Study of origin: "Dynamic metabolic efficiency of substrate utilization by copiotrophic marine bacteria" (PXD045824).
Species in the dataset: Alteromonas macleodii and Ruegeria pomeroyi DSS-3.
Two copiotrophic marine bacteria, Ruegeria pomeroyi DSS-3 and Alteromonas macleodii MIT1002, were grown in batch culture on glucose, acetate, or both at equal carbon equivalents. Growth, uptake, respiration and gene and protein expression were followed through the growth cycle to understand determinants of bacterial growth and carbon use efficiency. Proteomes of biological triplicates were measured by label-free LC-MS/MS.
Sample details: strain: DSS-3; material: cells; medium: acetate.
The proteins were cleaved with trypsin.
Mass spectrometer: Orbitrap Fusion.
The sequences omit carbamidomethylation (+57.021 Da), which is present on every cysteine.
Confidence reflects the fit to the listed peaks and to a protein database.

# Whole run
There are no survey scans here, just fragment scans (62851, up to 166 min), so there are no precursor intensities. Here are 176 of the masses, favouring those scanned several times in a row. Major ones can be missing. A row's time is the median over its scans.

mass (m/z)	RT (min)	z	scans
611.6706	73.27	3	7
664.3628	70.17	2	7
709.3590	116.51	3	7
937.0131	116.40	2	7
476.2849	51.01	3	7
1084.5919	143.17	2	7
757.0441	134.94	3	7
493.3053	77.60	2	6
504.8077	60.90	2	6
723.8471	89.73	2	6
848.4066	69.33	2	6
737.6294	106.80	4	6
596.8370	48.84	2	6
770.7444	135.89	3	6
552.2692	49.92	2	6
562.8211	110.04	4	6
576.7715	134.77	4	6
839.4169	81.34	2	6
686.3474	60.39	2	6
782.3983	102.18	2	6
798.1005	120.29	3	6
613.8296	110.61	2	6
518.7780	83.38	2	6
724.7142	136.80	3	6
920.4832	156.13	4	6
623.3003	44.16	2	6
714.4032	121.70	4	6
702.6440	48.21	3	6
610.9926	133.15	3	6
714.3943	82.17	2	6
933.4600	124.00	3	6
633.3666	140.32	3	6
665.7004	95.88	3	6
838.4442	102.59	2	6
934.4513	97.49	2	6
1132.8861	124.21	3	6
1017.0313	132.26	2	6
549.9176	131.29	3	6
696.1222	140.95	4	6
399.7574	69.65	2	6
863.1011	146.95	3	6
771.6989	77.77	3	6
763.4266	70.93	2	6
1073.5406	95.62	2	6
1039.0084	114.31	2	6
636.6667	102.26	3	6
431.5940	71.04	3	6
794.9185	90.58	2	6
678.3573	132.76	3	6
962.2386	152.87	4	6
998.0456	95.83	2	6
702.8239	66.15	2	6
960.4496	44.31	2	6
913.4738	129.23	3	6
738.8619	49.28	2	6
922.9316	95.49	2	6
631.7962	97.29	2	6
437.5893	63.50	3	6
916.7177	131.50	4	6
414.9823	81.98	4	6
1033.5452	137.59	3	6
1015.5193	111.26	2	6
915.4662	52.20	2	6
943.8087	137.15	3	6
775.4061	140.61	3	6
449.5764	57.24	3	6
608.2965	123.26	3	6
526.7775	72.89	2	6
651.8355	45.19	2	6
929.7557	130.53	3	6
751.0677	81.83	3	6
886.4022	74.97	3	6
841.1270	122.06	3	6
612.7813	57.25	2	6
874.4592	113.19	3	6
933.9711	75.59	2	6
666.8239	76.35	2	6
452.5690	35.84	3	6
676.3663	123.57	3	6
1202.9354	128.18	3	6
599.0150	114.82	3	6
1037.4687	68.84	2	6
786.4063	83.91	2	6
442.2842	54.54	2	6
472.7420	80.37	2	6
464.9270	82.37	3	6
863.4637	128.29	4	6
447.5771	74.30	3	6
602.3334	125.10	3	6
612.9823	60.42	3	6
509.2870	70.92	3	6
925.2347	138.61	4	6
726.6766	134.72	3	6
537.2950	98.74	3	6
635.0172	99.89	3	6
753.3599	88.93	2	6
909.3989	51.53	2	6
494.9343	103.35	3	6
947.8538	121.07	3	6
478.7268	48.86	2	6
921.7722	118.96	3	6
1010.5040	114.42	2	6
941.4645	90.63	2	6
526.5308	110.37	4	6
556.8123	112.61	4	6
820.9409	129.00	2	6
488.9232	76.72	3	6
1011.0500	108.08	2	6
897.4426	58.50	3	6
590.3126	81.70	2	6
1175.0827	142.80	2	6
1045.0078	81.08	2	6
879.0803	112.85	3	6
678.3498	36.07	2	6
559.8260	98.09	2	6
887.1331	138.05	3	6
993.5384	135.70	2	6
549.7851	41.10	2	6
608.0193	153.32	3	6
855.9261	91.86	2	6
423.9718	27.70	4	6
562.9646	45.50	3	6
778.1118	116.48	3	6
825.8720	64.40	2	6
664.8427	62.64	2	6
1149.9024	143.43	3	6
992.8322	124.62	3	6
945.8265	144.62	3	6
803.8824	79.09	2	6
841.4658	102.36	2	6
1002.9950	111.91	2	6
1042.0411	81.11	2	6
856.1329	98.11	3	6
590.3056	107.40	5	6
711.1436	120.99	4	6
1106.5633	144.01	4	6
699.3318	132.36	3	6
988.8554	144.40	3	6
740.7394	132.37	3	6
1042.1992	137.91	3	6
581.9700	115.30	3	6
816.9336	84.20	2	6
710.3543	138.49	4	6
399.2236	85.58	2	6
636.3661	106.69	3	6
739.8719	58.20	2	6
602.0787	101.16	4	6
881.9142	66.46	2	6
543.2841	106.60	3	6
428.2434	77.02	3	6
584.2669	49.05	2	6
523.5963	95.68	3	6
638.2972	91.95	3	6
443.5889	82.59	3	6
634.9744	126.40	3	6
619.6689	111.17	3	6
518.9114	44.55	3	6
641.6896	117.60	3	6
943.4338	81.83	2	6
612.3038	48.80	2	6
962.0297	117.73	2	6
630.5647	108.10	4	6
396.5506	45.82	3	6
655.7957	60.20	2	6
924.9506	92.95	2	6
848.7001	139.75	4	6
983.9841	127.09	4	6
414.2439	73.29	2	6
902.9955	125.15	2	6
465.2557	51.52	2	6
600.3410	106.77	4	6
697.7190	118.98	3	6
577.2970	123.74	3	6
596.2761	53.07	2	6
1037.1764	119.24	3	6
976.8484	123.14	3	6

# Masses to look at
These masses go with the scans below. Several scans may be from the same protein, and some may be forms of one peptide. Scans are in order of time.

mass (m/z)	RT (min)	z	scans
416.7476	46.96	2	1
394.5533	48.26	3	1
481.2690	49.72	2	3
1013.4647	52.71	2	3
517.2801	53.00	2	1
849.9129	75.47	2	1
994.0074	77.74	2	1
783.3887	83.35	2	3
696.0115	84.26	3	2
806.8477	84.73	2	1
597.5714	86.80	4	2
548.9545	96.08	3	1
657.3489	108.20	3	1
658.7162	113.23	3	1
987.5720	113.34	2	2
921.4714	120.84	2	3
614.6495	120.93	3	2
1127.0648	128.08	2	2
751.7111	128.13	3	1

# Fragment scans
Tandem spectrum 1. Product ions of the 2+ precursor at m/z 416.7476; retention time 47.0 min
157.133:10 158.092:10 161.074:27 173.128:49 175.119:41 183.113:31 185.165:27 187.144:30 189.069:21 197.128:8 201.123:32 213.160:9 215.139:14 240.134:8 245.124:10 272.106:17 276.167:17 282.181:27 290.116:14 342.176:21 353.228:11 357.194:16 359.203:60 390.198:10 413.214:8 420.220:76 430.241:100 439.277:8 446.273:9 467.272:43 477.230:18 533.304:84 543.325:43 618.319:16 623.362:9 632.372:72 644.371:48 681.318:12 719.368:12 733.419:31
Best candidate: VTVLGTSR, near certain
From: Hydrolase, alpha/beta fold family (SPOA0436, Q5LKE5)
Labelled peaks: 175.119 [y(1) +R] | 420.220 [y(4) +GTS] | 533.304 [y(5) +L] | 632.372 [y(6) +V] | 733.419 [y(7) +T] | 201.123 [b(2) +VT] | 158.092 [y(1)-NH3] | 245.124 [y(2)-NH3] | 183.113 [b(2)-H2O] | 282.181 [b(3)-H2O] | 173.128 [a(2)] | 185.165 [VL-CO internal] | 213.160 [VL internal]

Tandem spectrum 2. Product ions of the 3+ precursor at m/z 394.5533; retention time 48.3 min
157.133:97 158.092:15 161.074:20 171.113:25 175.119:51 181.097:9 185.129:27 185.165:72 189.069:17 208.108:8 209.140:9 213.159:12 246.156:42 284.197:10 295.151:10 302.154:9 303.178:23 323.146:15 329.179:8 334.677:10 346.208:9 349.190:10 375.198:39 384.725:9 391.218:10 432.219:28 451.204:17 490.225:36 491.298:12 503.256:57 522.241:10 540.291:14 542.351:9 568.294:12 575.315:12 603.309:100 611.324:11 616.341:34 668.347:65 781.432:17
Best candidate: VIGMIGAGHQAK, near certain
From: Ornithine cyclodeaminase/mu-crystallin family protein (SPOA0147, Q5LL80)
Labelled peaks: 346.208 [y(3) +QAK] | 540.291 [y(5) +GH] | 611.324 [y(6) +A] | 668.347 [y(7) +G] | 334.677 [y(7)^2] | 781.432 [y(8) +I] | 391.218 [y(8)^2] | 213.159 [b(2) +VI] | 329.179 [y(3)-NH3] | 185.165 [a(2)] | 302.154 [IGM internal] | 323.146 [GHQ internal]

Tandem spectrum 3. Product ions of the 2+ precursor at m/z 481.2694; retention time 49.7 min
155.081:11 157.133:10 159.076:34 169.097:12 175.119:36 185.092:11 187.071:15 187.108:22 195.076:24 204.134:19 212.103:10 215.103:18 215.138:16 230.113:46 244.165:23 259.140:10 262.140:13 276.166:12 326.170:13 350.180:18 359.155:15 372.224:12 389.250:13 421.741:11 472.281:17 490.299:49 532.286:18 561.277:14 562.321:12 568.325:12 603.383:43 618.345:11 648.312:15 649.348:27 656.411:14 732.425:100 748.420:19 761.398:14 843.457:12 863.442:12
Best candidate: TQEITITR, near certain
From: 23S rRNA (Uracil-5-)-methyltransferase rumA (rumA, Q5LWH2)
Labelled peaks: 175.119 [y(1) +R] | 276.166 [y(2) +T] | 389.250 [y(3) +I] | 490.299 [y(4) +T] | 603.383 [y(5) +I] | 732.425 [y(6) +E] | 230.113 [b(2) +TQ] | 359.155 [b(3) +E] | 259.140 [y(2)-NH3] | 372.224 [y(3)-NH3] | 843.457 [y(7)-NH3] | 421.741 [y(7)-H2O^2] | 212.103 [b(2)-H2O] | 215.138 [IT internal]

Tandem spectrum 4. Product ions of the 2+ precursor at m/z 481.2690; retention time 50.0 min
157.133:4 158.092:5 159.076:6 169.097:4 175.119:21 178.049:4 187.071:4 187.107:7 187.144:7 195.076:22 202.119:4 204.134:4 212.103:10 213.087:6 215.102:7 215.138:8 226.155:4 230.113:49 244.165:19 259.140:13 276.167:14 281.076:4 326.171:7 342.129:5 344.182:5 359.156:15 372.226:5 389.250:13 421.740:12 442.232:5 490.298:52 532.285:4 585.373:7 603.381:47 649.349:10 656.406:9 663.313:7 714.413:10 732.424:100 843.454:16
The same precursor as scan 3 and at about the same time. The peaks in common include that scan's b(2), b(3), y(1), y(2), y(3), y(4), y(5) and y(6).
Best candidate: TQEITITR, near certain
From: 23S rRNA (Uracil-5-)-methyltransferase rumA (rumA, Q5LWH2)
Labelled peaks: 175.119 [y(1) +R] | 276.167 [y(2) +T] | 389.250 [y(3) +I] | 490.298 [y(4) +T] | 603.381 [y(5) +I] | 732.424 [y(6) +E] | 230.113 [b(2) +TQ] | 359.156 [b(3) +E] | 158.092 [y(1)-NH3] | 259.140 [y(2)-NH3] | 372.226 [y(3)-NH3] | 585.373 [y(5)-H2O] | 714.413 [y(6)-H2O] | 843.454 [y(7)-NH3] | 421.740 [y(7)-H2O^2] | 212.103 [b(2)-H2O] | 213.087 [b(2)-NH3] | 342.129 [b(3)-NH3] | 202.119 [a(2)] | 187.144 [IT-CO internal] | 215.138 [IT internal] | 326.171 [EIT-H2O internal] | 344.182 [EIT internal]

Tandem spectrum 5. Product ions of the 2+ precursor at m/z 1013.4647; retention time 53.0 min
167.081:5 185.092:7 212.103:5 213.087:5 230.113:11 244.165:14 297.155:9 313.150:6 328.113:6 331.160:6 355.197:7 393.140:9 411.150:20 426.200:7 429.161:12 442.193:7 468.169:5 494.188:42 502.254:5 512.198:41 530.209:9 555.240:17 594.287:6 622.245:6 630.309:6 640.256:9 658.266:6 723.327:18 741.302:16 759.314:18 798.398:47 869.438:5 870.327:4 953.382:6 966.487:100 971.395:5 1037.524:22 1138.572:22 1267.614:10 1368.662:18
Best candidate: [+42.0106]-SQTDPSSHSQTPTGQRGGR, toss-up
From: Polymer-forming cytoskeletal protein (KBY27_22570, A0A9Q3WRV4), if the peptide is right
Labelled peaks: 1368.662 [y(13)] | 658.266 [b(6)] | 640.256 [b(6)-H2O] | 230.113 [a(2)] | 331.160 [a(3)]

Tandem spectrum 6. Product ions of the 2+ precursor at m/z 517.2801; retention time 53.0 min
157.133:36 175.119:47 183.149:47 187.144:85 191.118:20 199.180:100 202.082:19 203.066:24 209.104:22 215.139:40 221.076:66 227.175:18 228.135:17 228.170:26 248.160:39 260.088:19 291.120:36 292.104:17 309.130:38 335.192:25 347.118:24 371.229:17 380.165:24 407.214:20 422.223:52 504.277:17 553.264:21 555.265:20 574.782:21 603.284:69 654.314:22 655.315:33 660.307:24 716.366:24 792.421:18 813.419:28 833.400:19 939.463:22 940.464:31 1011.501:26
Best candidate: VKTILNSGSD, toss-up
From: Organic solvent tolerance-like N-terminal domain-containing protein (SPO0080, Q5LWN1), if the peptide is right
Labelled peaks: 221.076 [y(2) +SD] | 228.170 [b(2) +VK] | 203.066 [y(2)-H2O] | 260.088 [y(3)-H2O] | 347.118 [y(4)-H2O]

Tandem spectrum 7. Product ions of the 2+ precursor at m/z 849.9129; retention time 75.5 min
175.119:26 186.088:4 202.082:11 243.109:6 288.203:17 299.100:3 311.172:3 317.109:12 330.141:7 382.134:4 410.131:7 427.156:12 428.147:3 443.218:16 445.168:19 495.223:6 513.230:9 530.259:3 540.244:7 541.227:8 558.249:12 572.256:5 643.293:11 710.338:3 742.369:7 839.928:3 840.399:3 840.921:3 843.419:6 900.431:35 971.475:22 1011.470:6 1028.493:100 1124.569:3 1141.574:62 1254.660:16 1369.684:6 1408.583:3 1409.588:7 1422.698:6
Best candidate: GANSDILGAGTVAEMHR, near certain
From: Hydrolase, alpha/beta fold family (SPOA0436, Q5LKE5)
Labelled peaks: 175.119 [y(1) +R] | 443.218 [y(3) +MH] | 572.256 [y(4) +E] | 643.293 [y(5) +A] | 742.369 [y(6) +V] | 843.419 [y(7) +T] | 900.431 [y(8) +G] | 971.475 [y(9) +A] | 1028.493 [y(10) +G] | 1141.574 [y(11) +L] | 1254.660 [y(12) +I] | 1369.684 [y(13) +D] | 243.109 [b(3) +GAN] | 330.141 [b(4) +S] | 445.168 [b(5) +D] | 558.249 [b(6) +I] | 1011.470 [y(10)-NH3] | 1124.569 [y(11)-NH3] | 427.156 [b(5)-H2O] | 428.147 [b(5)-NH3] | 540.244 [b(6)-H2O] | 541.227 [b(6)-NH3] | 710.338 [b(8)-H2O] | 530.259 [a(6)] | 840.921 [precursor-H2O^2] | 186.088 [AN internal] | 202.082 [NS internal] | 299.100 [NSD-H2O internal] | 317.109 [NSD internal]

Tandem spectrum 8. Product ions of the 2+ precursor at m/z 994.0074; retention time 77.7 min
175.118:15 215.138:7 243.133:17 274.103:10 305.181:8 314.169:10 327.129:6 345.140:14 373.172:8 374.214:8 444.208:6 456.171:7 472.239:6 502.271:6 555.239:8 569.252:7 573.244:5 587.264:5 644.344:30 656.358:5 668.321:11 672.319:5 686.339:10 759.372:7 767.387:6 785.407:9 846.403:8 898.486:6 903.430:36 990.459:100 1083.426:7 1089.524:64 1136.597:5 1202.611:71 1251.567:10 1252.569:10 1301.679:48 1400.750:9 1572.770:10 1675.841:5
Best candidate: LEATGDVVLVSGSDAAQAQR, near certain
From: Organic solvent tolerance-like N-terminal domain-containing protein (SPO0080, Q5LWN1)
Labelled peaks: 175.118 [y(1) +R] | 374.214 [y(3) +AQ] | 502.271 [y(4) +Q] | 644.344 [y(6) +AA] | 759.372 [y(7) +D] | 846.403 [y(8) +S] | 903.430 [y(9) +G] | 990.459 [y(10) +S] | 1089.524 [y(11) +V] | 1202.611 [y(12) +L] | 1301.679 [y(13) +V] | 1400.750 [y(14) +V] | 243.133 [b(2) +LE] | 314.169 [b(3) +A] | 472.239 [b(5) +TG] | 587.264 [b(6) +D] | 686.339 [b(7) +V] | 785.407 [b(8) +V] | 898.486 [b(9) +L] | 569.252 [b(6)-H2O] | 668.321 [b(7)-H2O] | 767.387 [b(8)-H2O] | 215.138 [a(2)] | 274.103 [TGD internal] | 345.140 [ATGD internal] | 373.172 [TGDV internal]

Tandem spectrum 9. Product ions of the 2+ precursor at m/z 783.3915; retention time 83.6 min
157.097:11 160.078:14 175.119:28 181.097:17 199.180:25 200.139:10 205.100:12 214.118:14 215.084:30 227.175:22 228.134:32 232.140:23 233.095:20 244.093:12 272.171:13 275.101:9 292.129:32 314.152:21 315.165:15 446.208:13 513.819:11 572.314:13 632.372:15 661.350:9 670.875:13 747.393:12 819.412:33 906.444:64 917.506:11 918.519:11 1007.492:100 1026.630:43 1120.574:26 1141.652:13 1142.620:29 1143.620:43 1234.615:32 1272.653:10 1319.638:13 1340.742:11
Best candidate: MTVNLTSGTAQMVGR, near certain
From: Organic solvent tolerance-like N-terminal domain-containing protein (SPO0080, Q5LWN1)
Labelled peaks: 175.119 [y(1) +R] | 232.140 [y(2) +G] | 661.350 [y(6)] | 819.412 [y(8) +GT] | 906.444 [y(9) +S] | 1007.492 [y(10) +T] | 1120.574 [y(11) +L] | 1234.615 [y(12) +N] | 233.095 [b(2) +MT] | 446.208 [b(4) +VN] | 215.084 [b(2)-H2O] | 314.152 [b(3)-H2O] | 205.100 [a(2)] | 157.097 [VG internal] | 200.139 [NL-CO internal] | 214.118 [VN internal] | 228.134 [NL internal] | 315.165 [TVN internal]

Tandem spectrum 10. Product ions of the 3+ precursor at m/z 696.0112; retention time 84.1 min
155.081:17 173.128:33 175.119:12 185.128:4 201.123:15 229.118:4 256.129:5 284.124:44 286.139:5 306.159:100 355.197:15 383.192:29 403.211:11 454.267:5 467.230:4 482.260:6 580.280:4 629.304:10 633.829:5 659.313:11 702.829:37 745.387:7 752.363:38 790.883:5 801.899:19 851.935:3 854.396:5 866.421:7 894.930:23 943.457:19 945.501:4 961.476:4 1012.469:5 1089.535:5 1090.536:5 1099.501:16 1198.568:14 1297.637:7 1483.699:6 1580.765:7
Best candidate: SLPGEVVSGTPEGDRLADMR, near certain
From: 23S rRNA (Uracil-5-)-methyltransferase rumA (rumA, Q5LWH2)
Labelled peaks: 175.119 [y(1) +R] | 306.159 [y(2) +M] | 467.230 [y(8)^2] | 580.280 [y(10)^2 +PE] | 659.313 [y(12)^2 +GT] | 702.829 [y(13)^2 +S] | 752.363 [y(14)^2 +V] | 801.899 [y(15)^2 +V] | 866.421 [y(16)^2 +E] | 894.930 [y(17)^2 +G] | 943.457 [y(18)^2 +P] | 629.304 [y(18)^3] | 201.123 [b(2) +SL] | 355.197 [b(4) +PG] | 173.128 [a(2)] | 155.081 [PG internal] | 185.128 [LA internal] | 229.118 [EV internal] | 256.129 [GTP internal] | 284.124 [PGE internal] | 286.139 [GEV internal] | 383.192 [PGEV internal] | 482.260 [PGEVV internal]

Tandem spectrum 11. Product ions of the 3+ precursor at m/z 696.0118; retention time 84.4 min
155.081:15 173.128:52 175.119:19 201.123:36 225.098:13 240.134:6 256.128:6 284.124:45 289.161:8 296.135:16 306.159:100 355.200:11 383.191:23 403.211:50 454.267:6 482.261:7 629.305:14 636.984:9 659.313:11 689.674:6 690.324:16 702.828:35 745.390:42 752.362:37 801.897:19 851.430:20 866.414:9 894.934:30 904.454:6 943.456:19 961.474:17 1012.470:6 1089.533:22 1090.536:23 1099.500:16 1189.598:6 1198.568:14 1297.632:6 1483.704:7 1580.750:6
The same precursor as scan 10 and at about the same time. The peaks in common include scan 10's y(12)^2, y(13)^2, y(14)^2, y(15)^2, y(16)^2, y(17)^2, y(18)^2 and y(18)^3.
Best candidate: SLPGEVVSGTPEGDRLADMR, very likely
From: 23S rRNA (Uracil-5-)-methyltransferase rumA (rumA, Q5LWH2)
Labelled peaks: 175.119 [y(1) +R] | 306.159 [y(2) +M] | 659.313 [y(12)^2] | 702.828 [y(13)^2 +S] | 752.362 [y(14)^2 +V] | 801.897 [y(15)^2 +V] | 866.414 [y(16)^2 +E] | 894.934 [y(17)^2 +G] | 943.456 [y(18)^2 +P] | 629.305 [y(18)^3] | 201.123 [b(2) +SL] | 355.200 [b(4) +PG] | 173.128 [a(2)] | 155.081 [PG internal] | 256.128 [GTP internal] | 284.124 [PGE internal] | 383.191 [PGEV internal] | 482.261 [PGEVV internal]

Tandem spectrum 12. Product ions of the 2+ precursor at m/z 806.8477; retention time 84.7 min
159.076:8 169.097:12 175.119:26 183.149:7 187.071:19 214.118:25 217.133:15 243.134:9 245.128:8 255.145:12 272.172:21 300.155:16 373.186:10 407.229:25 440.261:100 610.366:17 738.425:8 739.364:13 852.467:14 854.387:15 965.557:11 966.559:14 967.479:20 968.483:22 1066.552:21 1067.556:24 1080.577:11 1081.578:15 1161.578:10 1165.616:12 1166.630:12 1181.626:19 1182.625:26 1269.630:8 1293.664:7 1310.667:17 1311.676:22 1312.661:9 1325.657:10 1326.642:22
Best candidate: SDPFQQADMADPYK, toss-up
From: PLA2c domain-containing protein (SPOA0337, Q5LKP4), if the peptide is right
Labelled peaks: 407.229 [y(3) +PYK]
Probably mixed in: DAIETDLNQGIPAPR/2 at m/z 805.41, with 175.119 [y(1)] | 187.071 [b(2)] | 272.172 [y(2)] | 300.155 [b(3)] | 440.261 [y(4)] | 610.366 [y(6)] | 738.425 [y(7)] | 852.467 [y(8)] | 965.557 [y(9)] | 1080.577 [y(10)] | 1181.626 [y(11)] | 1310.667 [y(12)]

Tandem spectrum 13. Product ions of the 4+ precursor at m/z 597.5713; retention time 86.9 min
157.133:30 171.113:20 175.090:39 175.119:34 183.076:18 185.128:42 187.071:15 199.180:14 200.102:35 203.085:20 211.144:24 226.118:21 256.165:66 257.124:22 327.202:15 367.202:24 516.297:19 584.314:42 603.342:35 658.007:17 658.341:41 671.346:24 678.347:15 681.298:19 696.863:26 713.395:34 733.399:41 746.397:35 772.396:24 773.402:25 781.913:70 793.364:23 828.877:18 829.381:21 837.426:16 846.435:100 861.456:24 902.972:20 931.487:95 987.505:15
Best candidate: AALAAQGIEAVMRPVHTSPPQSR, near certain
From: 23S rRNA (Uracil-5-)-methyltransferase rumA (rumA, Q5LWH2)
Labelled peaks: 175.119 [y(1) +R] | 584.314 [y(5)] | 671.346 [y(6) +S] | 772.396 [y(7) +T] | 696.863 [y(12)^2] | 746.397 [y(13)^2 +V] | 781.913 [y(14)^2 +A] | 846.435 [y(15)^2 +E] | 902.972 [y(16)^2 +I] | 931.487 [y(17)^2 +G] | 256.165 [b(3) +AAL] | 327.202 [b(4) +A] | 773.402 [y(14)-NH3^2] | 837.426 [y(15)-H2O^2] | 157.133 [AL-CO internal] | 171.113 [GI internal] | 185.128 [AL internal] | 200.102 [AQ internal] | 226.118 [PQ internal] | 257.124 [AQG internal]

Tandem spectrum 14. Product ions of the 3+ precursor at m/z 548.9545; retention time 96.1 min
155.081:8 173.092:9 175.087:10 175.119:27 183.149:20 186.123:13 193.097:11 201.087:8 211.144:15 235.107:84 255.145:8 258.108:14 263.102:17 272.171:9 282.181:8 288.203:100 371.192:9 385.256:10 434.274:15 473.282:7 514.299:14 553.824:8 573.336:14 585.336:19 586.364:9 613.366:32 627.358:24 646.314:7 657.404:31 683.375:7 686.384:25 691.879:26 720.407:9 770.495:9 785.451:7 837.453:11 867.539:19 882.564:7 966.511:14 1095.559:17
Best candidate: DFEFLRPHVTDLR, near certain
From: Hydrolase, alpha/beta fold family (SPOA0436, Q5LKE5)
Labelled peaks: 175.119 [y(1) +R] | 288.203 [y(2) +L] | 837.453 [y(7)] | 553.824 [y(9)^2 +LR] | 627.358 [y(10)^2 +F] | 691.879 [y(11)^2 +E] | 263.102 [b(2) +DF] | 585.336 [y(5)-H2O] | 235.107 [a(2)]
Probably mixed in: ATSAAEMAEVTAEIPR/3 at m/z 549.61, with 173.092 [b(2)] | 272.171 [y(2)] | 385.256 [y(3)] | 514.299 [y(4)] | 686.384 [y(6)] | 785.451 [y(7)]

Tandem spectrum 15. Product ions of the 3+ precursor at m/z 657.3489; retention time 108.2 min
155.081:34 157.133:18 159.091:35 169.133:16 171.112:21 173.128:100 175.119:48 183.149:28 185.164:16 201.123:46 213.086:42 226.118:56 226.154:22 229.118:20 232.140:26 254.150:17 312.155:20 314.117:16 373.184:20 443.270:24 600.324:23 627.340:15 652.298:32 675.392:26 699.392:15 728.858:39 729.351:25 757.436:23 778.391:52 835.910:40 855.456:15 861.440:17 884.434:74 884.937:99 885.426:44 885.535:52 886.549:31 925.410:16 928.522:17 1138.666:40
Best candidate: QAMEPQFPGVPLSVWRK, toss-up
From: Hydrolase, alpha/beta fold family (SPOA0436, Q5LKE5), if the peptide is right
Labelled peaks: 675.392 [y(5)] | 885.535 [y(7) +PL] | 443.270 [y(7)^2] | 1138.666 [y(10) +PGV] | 314.117 [b(3)-NH3] | 159.091 [imm(W)]

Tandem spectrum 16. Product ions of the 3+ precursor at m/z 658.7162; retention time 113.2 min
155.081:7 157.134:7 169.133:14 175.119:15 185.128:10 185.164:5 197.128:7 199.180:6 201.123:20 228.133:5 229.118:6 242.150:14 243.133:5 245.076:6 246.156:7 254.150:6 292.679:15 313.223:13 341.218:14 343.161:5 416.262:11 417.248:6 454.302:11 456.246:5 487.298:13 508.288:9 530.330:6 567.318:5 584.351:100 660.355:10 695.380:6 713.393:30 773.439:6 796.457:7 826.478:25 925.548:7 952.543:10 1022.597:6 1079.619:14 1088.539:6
Best candidate: LAGVILNDVGPVIEPAGIAR, near certain
From: Hydrolase, alpha/beta fold family (SPOA0436, Q5LKE5)
Labelled peaks: 175.119 [y(1) +R] | 246.156 [y(2) +A] | 416.262 [y(4) +GI] | 487.298 [y(5) +A] | 584.351 [y(6) +P] | 292.679 [y(6)^2] | 713.393 [y(7) +E] | 826.478 [y(8) +I] | 925.548 [y(9) +V] | 1022.597 [y(10) +P] | 1079.619 [y(11) +G] | 185.128 [b(2) +LA] | 242.150 [b(3) +G] | 341.218 [b(4) +V] | 454.302 [b(5) +I] | 796.457 [b(8) +LND] | 952.543 [b(10) +VG] | 695.380 [y(7)-H2O] | 157.134 [a(2)] | 313.223 [a(4)] | 155.081 [GP internal] | 169.133 [PV-CO internal] | 197.128 [PV internal] | 228.133 [LN internal] | 243.133 [IE internal] | 254.150 [VGP internal] | 343.161 [LND internal] | 456.246 [ILND internal]

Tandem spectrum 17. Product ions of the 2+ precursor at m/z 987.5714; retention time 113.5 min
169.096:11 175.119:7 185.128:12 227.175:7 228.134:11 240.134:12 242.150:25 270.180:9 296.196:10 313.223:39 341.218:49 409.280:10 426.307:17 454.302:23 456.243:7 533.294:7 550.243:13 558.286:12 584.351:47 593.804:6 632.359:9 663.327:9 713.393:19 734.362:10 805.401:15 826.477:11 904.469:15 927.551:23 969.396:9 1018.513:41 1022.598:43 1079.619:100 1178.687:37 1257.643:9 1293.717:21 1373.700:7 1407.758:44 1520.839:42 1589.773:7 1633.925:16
The same neutral mass as scan 16, at another charge and at about the same time. Recurring here: that scan's b(4), b(5), y(1), y(6), y(7), y(8), y(10) and y(11).
Best candidate: LAGVILNDVGPVIEPAGIAR, near certain
From: Hydrolase, alpha/beta fold family (SPOA0436, Q5LKE5)
Labelled peaks: 175.119 [y(1) +R] | 584.351 [y(6)] | 713.393 [y(7) +E] | 826.477 [y(8) +I] | 1022.598 [y(10) +PV] | 1079.619 [y(11) +G] | 1178.687 [y(12) +V] | 1293.717 [y(13) +D] | 1407.758 [y(14) +N] | 1520.839 [y(15) +L] | 1633.925 [y(16) +I] | 185.128 [b(2) +LA] | 242.150 [b(3) +G] | 341.218 [b(4) +V] | 454.302 [b(5) +I] | 313.223 [a(4)] | 426.307 [a(5)] | 169.096 [PA internal] | 227.175 [IL internal] | 228.134 [LN internal] | 270.180 [GVI internal] | 456.243 [ILND internal]

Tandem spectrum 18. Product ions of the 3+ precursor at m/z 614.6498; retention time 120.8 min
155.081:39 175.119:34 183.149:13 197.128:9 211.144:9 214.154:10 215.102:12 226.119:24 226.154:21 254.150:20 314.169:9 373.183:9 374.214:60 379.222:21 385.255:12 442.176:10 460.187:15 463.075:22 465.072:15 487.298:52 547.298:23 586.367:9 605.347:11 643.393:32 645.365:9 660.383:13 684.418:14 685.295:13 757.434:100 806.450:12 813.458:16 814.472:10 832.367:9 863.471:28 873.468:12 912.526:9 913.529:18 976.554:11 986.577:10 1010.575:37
Best candidate: QAMEPQFPGVPLSVWR, near certain
From: Hydrolase, alpha/beta fold family (SPOA0436, Q5LKE5)
Labelled peaks: 175.119 [y(1) +R] | 547.298 [y(4) +SVW] | 660.383 [y(5) +L] | 757.434 [y(6) +P] | 379.222 [y(6)^2] | 913.529 [y(8) +GV] | 1010.575 [y(9) +P] | 460.187 [b(4)] | 685.295 [b(6) +PQ] | 832.367 [b(7) +F] | 442.176 [b(4)-H2O] | 254.150 [PGV internal]

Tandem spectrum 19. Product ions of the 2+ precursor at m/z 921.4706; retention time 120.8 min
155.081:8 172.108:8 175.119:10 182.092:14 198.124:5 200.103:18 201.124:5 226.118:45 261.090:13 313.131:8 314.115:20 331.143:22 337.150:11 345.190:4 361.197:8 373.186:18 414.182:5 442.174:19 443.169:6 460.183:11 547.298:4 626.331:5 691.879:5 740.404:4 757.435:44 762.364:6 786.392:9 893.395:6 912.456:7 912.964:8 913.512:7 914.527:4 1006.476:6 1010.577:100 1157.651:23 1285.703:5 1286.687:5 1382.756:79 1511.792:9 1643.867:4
The same neutral mass as scan 18, at another charge and at about the same time. Recurring here: that scan's b(4), y(1), y(4), y(6) and y(9).
Best candidate: QAMEPQFPGVPLSVWR, near certain
From: Hydrolase, alpha/beta fold family (SPOA0436, Q5LKE5)
Labelled peaks: 175.119 [y(1) +R] | 361.197 [y(2) +W] | 547.298 [y(4) +SV] | 757.435 [y(6) +PL] | 1010.577 [y(9) +PGV] | 1157.651 [y(10) +F] | 1285.703 [y(11) +Q] | 1382.756 [y(12) +P] | 691.879 [y(12)^2] | 1511.792 [y(13) +E] | 200.103 [b(2) +QA] | 331.143 [b(3) +M] | 460.183 [b(4) +E] | 740.404 [y(6)-NH3] | 182.092 [b(2)-H2O] | 313.131 [b(3)-H2O] | 314.115 [b(3)-NH3] | 442.174 [b(4)-H2O] | 172.108 [a(2)] | 912.964 [precursor-NH3^2] | 155.081 [PG internal] | 198.124 [PQ-CO internal] | 201.124 [LS internal] | 226.118 [PQ internal] | 261.090 [ME internal] | 373.186 [PQF internal] | 626.331 [PQFPGV internal]

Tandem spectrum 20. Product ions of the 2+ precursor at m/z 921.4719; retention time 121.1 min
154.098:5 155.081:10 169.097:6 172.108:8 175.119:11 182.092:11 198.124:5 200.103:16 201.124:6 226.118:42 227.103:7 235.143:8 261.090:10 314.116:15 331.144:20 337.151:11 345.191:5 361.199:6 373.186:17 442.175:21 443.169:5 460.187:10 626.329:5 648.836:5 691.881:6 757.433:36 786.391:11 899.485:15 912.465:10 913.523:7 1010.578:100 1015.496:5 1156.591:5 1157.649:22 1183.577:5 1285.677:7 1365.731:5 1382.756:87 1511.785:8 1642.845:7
Same neutral mass as scan 18, in a different charge state and at about the same time. Recurring here: scan 18's b(4), y(1), y(6), y(8) and y(9).
Best candidate: QAMEPQFPGVPLSVWR, near certain
From: Hydrolase, alpha/beta fold family (SPOA0436, Q5LKE5)
Labelled peaks: 175.119 [y(1) +R] | 361.199 [y(2) +W] | 757.433 [y(6)] | 913.523 [y(8) +GV] | 1010.578 [y(9) +P] | 1157.649 [y(10) +F] | 1382.756 [y(12) +PQ] | 691.881 [y(12)^2] | 1511.785 [y(13) +E] | 1642.845 [y(14) +M] | 200.103 [b(2) +QA] | 331.144 [b(3) +M] | 460.187 [b(4) +E] | 1365.731 [y(12)-NH3] | 182.092 [b(2)-H2O] | 314.116 [b(3)-NH3] | 442.175 [b(4)-H2O] | 172.108 [a(2)] | 912.465 [precursor-H2O^2] | 155.081 [PG internal] | 198.124 [PQ-CO internal] | 201.124 [LS internal] | 226.118 [PQ internal] | 227.103 [EP internal] | 261.090 [ME internal] | 373.186 [PQF internal] | 626.329 [PQFPGV internal]

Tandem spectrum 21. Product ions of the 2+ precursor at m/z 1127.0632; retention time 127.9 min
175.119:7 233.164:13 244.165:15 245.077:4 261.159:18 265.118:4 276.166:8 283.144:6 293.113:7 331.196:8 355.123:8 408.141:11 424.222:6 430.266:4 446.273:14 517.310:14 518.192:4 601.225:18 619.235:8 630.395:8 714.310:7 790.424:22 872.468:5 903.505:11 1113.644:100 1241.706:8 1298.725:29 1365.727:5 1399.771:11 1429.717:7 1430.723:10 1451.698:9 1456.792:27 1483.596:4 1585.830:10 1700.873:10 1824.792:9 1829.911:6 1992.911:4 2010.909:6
Best candidate: LFYEDEGTGQPLLCLAGLTR, near certain
From: Hydrolase, alpha/beta fold family (SPOA0436, Q5LKE5)
Labelled peaks: 175.119 [y(1) +R] | 276.166 [y(2) +T] | 446.273 [y(4) +GL] | 517.310 [y(5) +A] | 630.395 [y(6) +L] | 790.424 [y(7) +C] | 903.505 [y(8) +L] | 1113.644 [y(10) +PL] | 1241.706 [y(11) +Q] | 1298.725 [y(12) +G] | 1399.771 [y(13) +T] | 1456.792 [y(14) +G] | 1585.830 [y(15) +E] | 1700.873 [y(16) +D] | 1829.911 [y(17) +E] | 261.159 [b(2) +LF] | 424.222 [b(3) +Y] | 233.164 [a(2)] | 245.077 [ED internal] | 265.118 [YE-CO internal] | 293.113 [YE internal] | 408.141 [YED internal]

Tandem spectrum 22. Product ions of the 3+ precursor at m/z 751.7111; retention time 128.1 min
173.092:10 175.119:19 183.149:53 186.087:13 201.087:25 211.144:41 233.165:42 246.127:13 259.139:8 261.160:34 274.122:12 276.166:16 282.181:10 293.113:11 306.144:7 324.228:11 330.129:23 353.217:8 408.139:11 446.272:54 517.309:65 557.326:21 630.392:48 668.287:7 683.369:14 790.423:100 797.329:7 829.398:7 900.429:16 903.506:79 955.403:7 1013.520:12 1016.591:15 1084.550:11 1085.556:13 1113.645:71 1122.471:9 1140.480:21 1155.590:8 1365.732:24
Same neutral mass as scan 21, at another charge and at about the same time. Recurring here: scan 21's y(1), y(2), y(4), y(5), y(6), y(7), y(8) and y(10).
Best candidate: LFYEDEGTGQPLLCLAGLTR, near certain
From: Hydrolase, alpha/beta fold family (SPOA0436, Q5LKE5)
Labelled peaks: 175.119 [y(1) +R] | 276.166 [y(2) +T] | 446.272 [y(4) +GL] | 517.309 [y(5) +A] | 630.392 [y(6) +L] | 790.423 [y(7) +C] | 903.506 [y(8) +L] | 1016.591 [y(9) +L] | 1113.645 [y(10) +P] | 557.326 [y(10)^2] | 261.160 [b(2) +LF] | 668.287 [b(5) +YED] | 797.329 [b(6) +E] | 955.403 [b(8) +GT] | 1140.480 [b(10) +GQ] | 259.139 [y(2)-NH3] | 1122.471 [b(10)-H2O] | 233.165 [a(2)] | 183.149 [PL-CO internal] | 186.087 [GQ internal] | 211.144 [PL internal] | 246.127 [LC-CO internal] | 274.122 [LC internal] | 293.113 [YE internal] | 324.228 [PLL internal] | 408.139 [YED internal]
Probably mixed in: AEEIAAAYAPLAALAEGVHMTR/3 at m/z 752.39, with 201.087 [b(2)] | 330.129 [b(3)] | 829.398 [y(7)] | 900.429 [y(8)] | 1013.520 [y(9)] | 1084.550 [y(10)] | 1155.590 [y(11)] | 1365.732 [y(13)]

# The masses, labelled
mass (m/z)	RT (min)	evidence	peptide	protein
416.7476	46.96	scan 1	VTVLGTSR	Hydrolase, alpha/beta fold family (Q5LKE5)
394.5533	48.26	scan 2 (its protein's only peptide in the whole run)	VIGMIGAGHQAK	Ornithine cyclodeaminase/mu-crystallin family protein (Q5LL80) (rests on one peptide)
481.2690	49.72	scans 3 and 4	TQEITITR	rumA
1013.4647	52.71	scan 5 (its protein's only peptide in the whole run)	[+42.0106]-SQTDPSSHSQTPTGQRGGR (uncertain)	Polymer-forming cytoskeletal protein (A0A9Q3WRV4), if the peptide is right (rests on one peptide)
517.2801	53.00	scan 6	VKTILNSGSD (uncertain)	Organic solvent tolerance-like N-terminal domain-containing protein (Q5LWN1), if the peptide is right
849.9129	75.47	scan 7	GANSDILGAGTVAEMHR	Hydrolase, alpha/beta fold family (Q5LKE5)
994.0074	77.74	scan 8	LEATGDVVLVSGSDAAQAQR	Organic solvent tolerance-like N-terminal domain-containing protein (Q5LWN1)
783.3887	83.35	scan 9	MTVNLTSGTAQMVGR	Organic solvent tolerance-like N-terminal domain-containing protein (Q5LWN1)
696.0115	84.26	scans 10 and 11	SLPGEVVSGTPEGDRLADMR	rumA
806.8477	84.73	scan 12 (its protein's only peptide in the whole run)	SDPFQQADMADPYK (uncertain)	PLA2c domain-containing protein (Q5LKP4), if the peptide is right (rests on one peptide)
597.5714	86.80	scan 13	AALAAQGIEAVMRPVHTSPPQSR	rumA
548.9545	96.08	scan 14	DFEFLRPHVTDLR	Hydrolase, alpha/beta fold family (Q5LKE5)
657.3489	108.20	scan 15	QAMEPQFPGVPLSVWRK (uncertain)	Hydrolase, alpha/beta fold family (Q5LKE5), if the peptide is right
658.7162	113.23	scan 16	LAGVILNDVGPVIEPAGIAR	Hydrolase, alpha/beta fold family (Q5LKE5)
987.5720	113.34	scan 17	LAGVILNDVGPVIEPAGIAR	Hydrolase, alpha/beta fold family (Q5LKE5)
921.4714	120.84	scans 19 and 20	QAMEPQFPGVPLSVWR	Hydrolase, alpha/beta fold family (Q5LKE5)
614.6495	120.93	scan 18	QAMEPQFPGVPLSVWR	Hydrolase, alpha/beta fold family (Q5LKE5)
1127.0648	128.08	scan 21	LFYEDEGTGQPLLCLAGLTR	Hydrolase, alpha/beta fold family (Q5LKE5)
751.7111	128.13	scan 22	LFYEDEGTGQPLLCLAGLTR	Hydrolase, alpha/beta fold family (Q5LKE5)

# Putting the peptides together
- Scans 1, 7, 14, 16, 17, 18, 19, 20, 21 and 22: 6 peptides of Hydrolase, alpha/beta fold family (SPOA0436, Q5LKE5). These scans cover residues 12-31, 35-47, 89-96, 112-131, 154-169 and 224-240 of its 275 residues. Scan 15 may belong here too.
- Scans 3, 4, 10, 11 and 13: 3 peptides of 23S rRNA (Uracil-5-)-methyltransferase rumA (rumA, Q5LWH2). These scans cover residues 9-16, 34-53 and 95-117 of its 417 residues.
- Scans 8 and 9: 2 peptides of Organic solvent tolerance-like N-terminal domain-containing protein (SPO0080, Q5LWN1). These scans cover residues 90-109 and 139-153 of its 163 residues. Scan 6 may belong here too.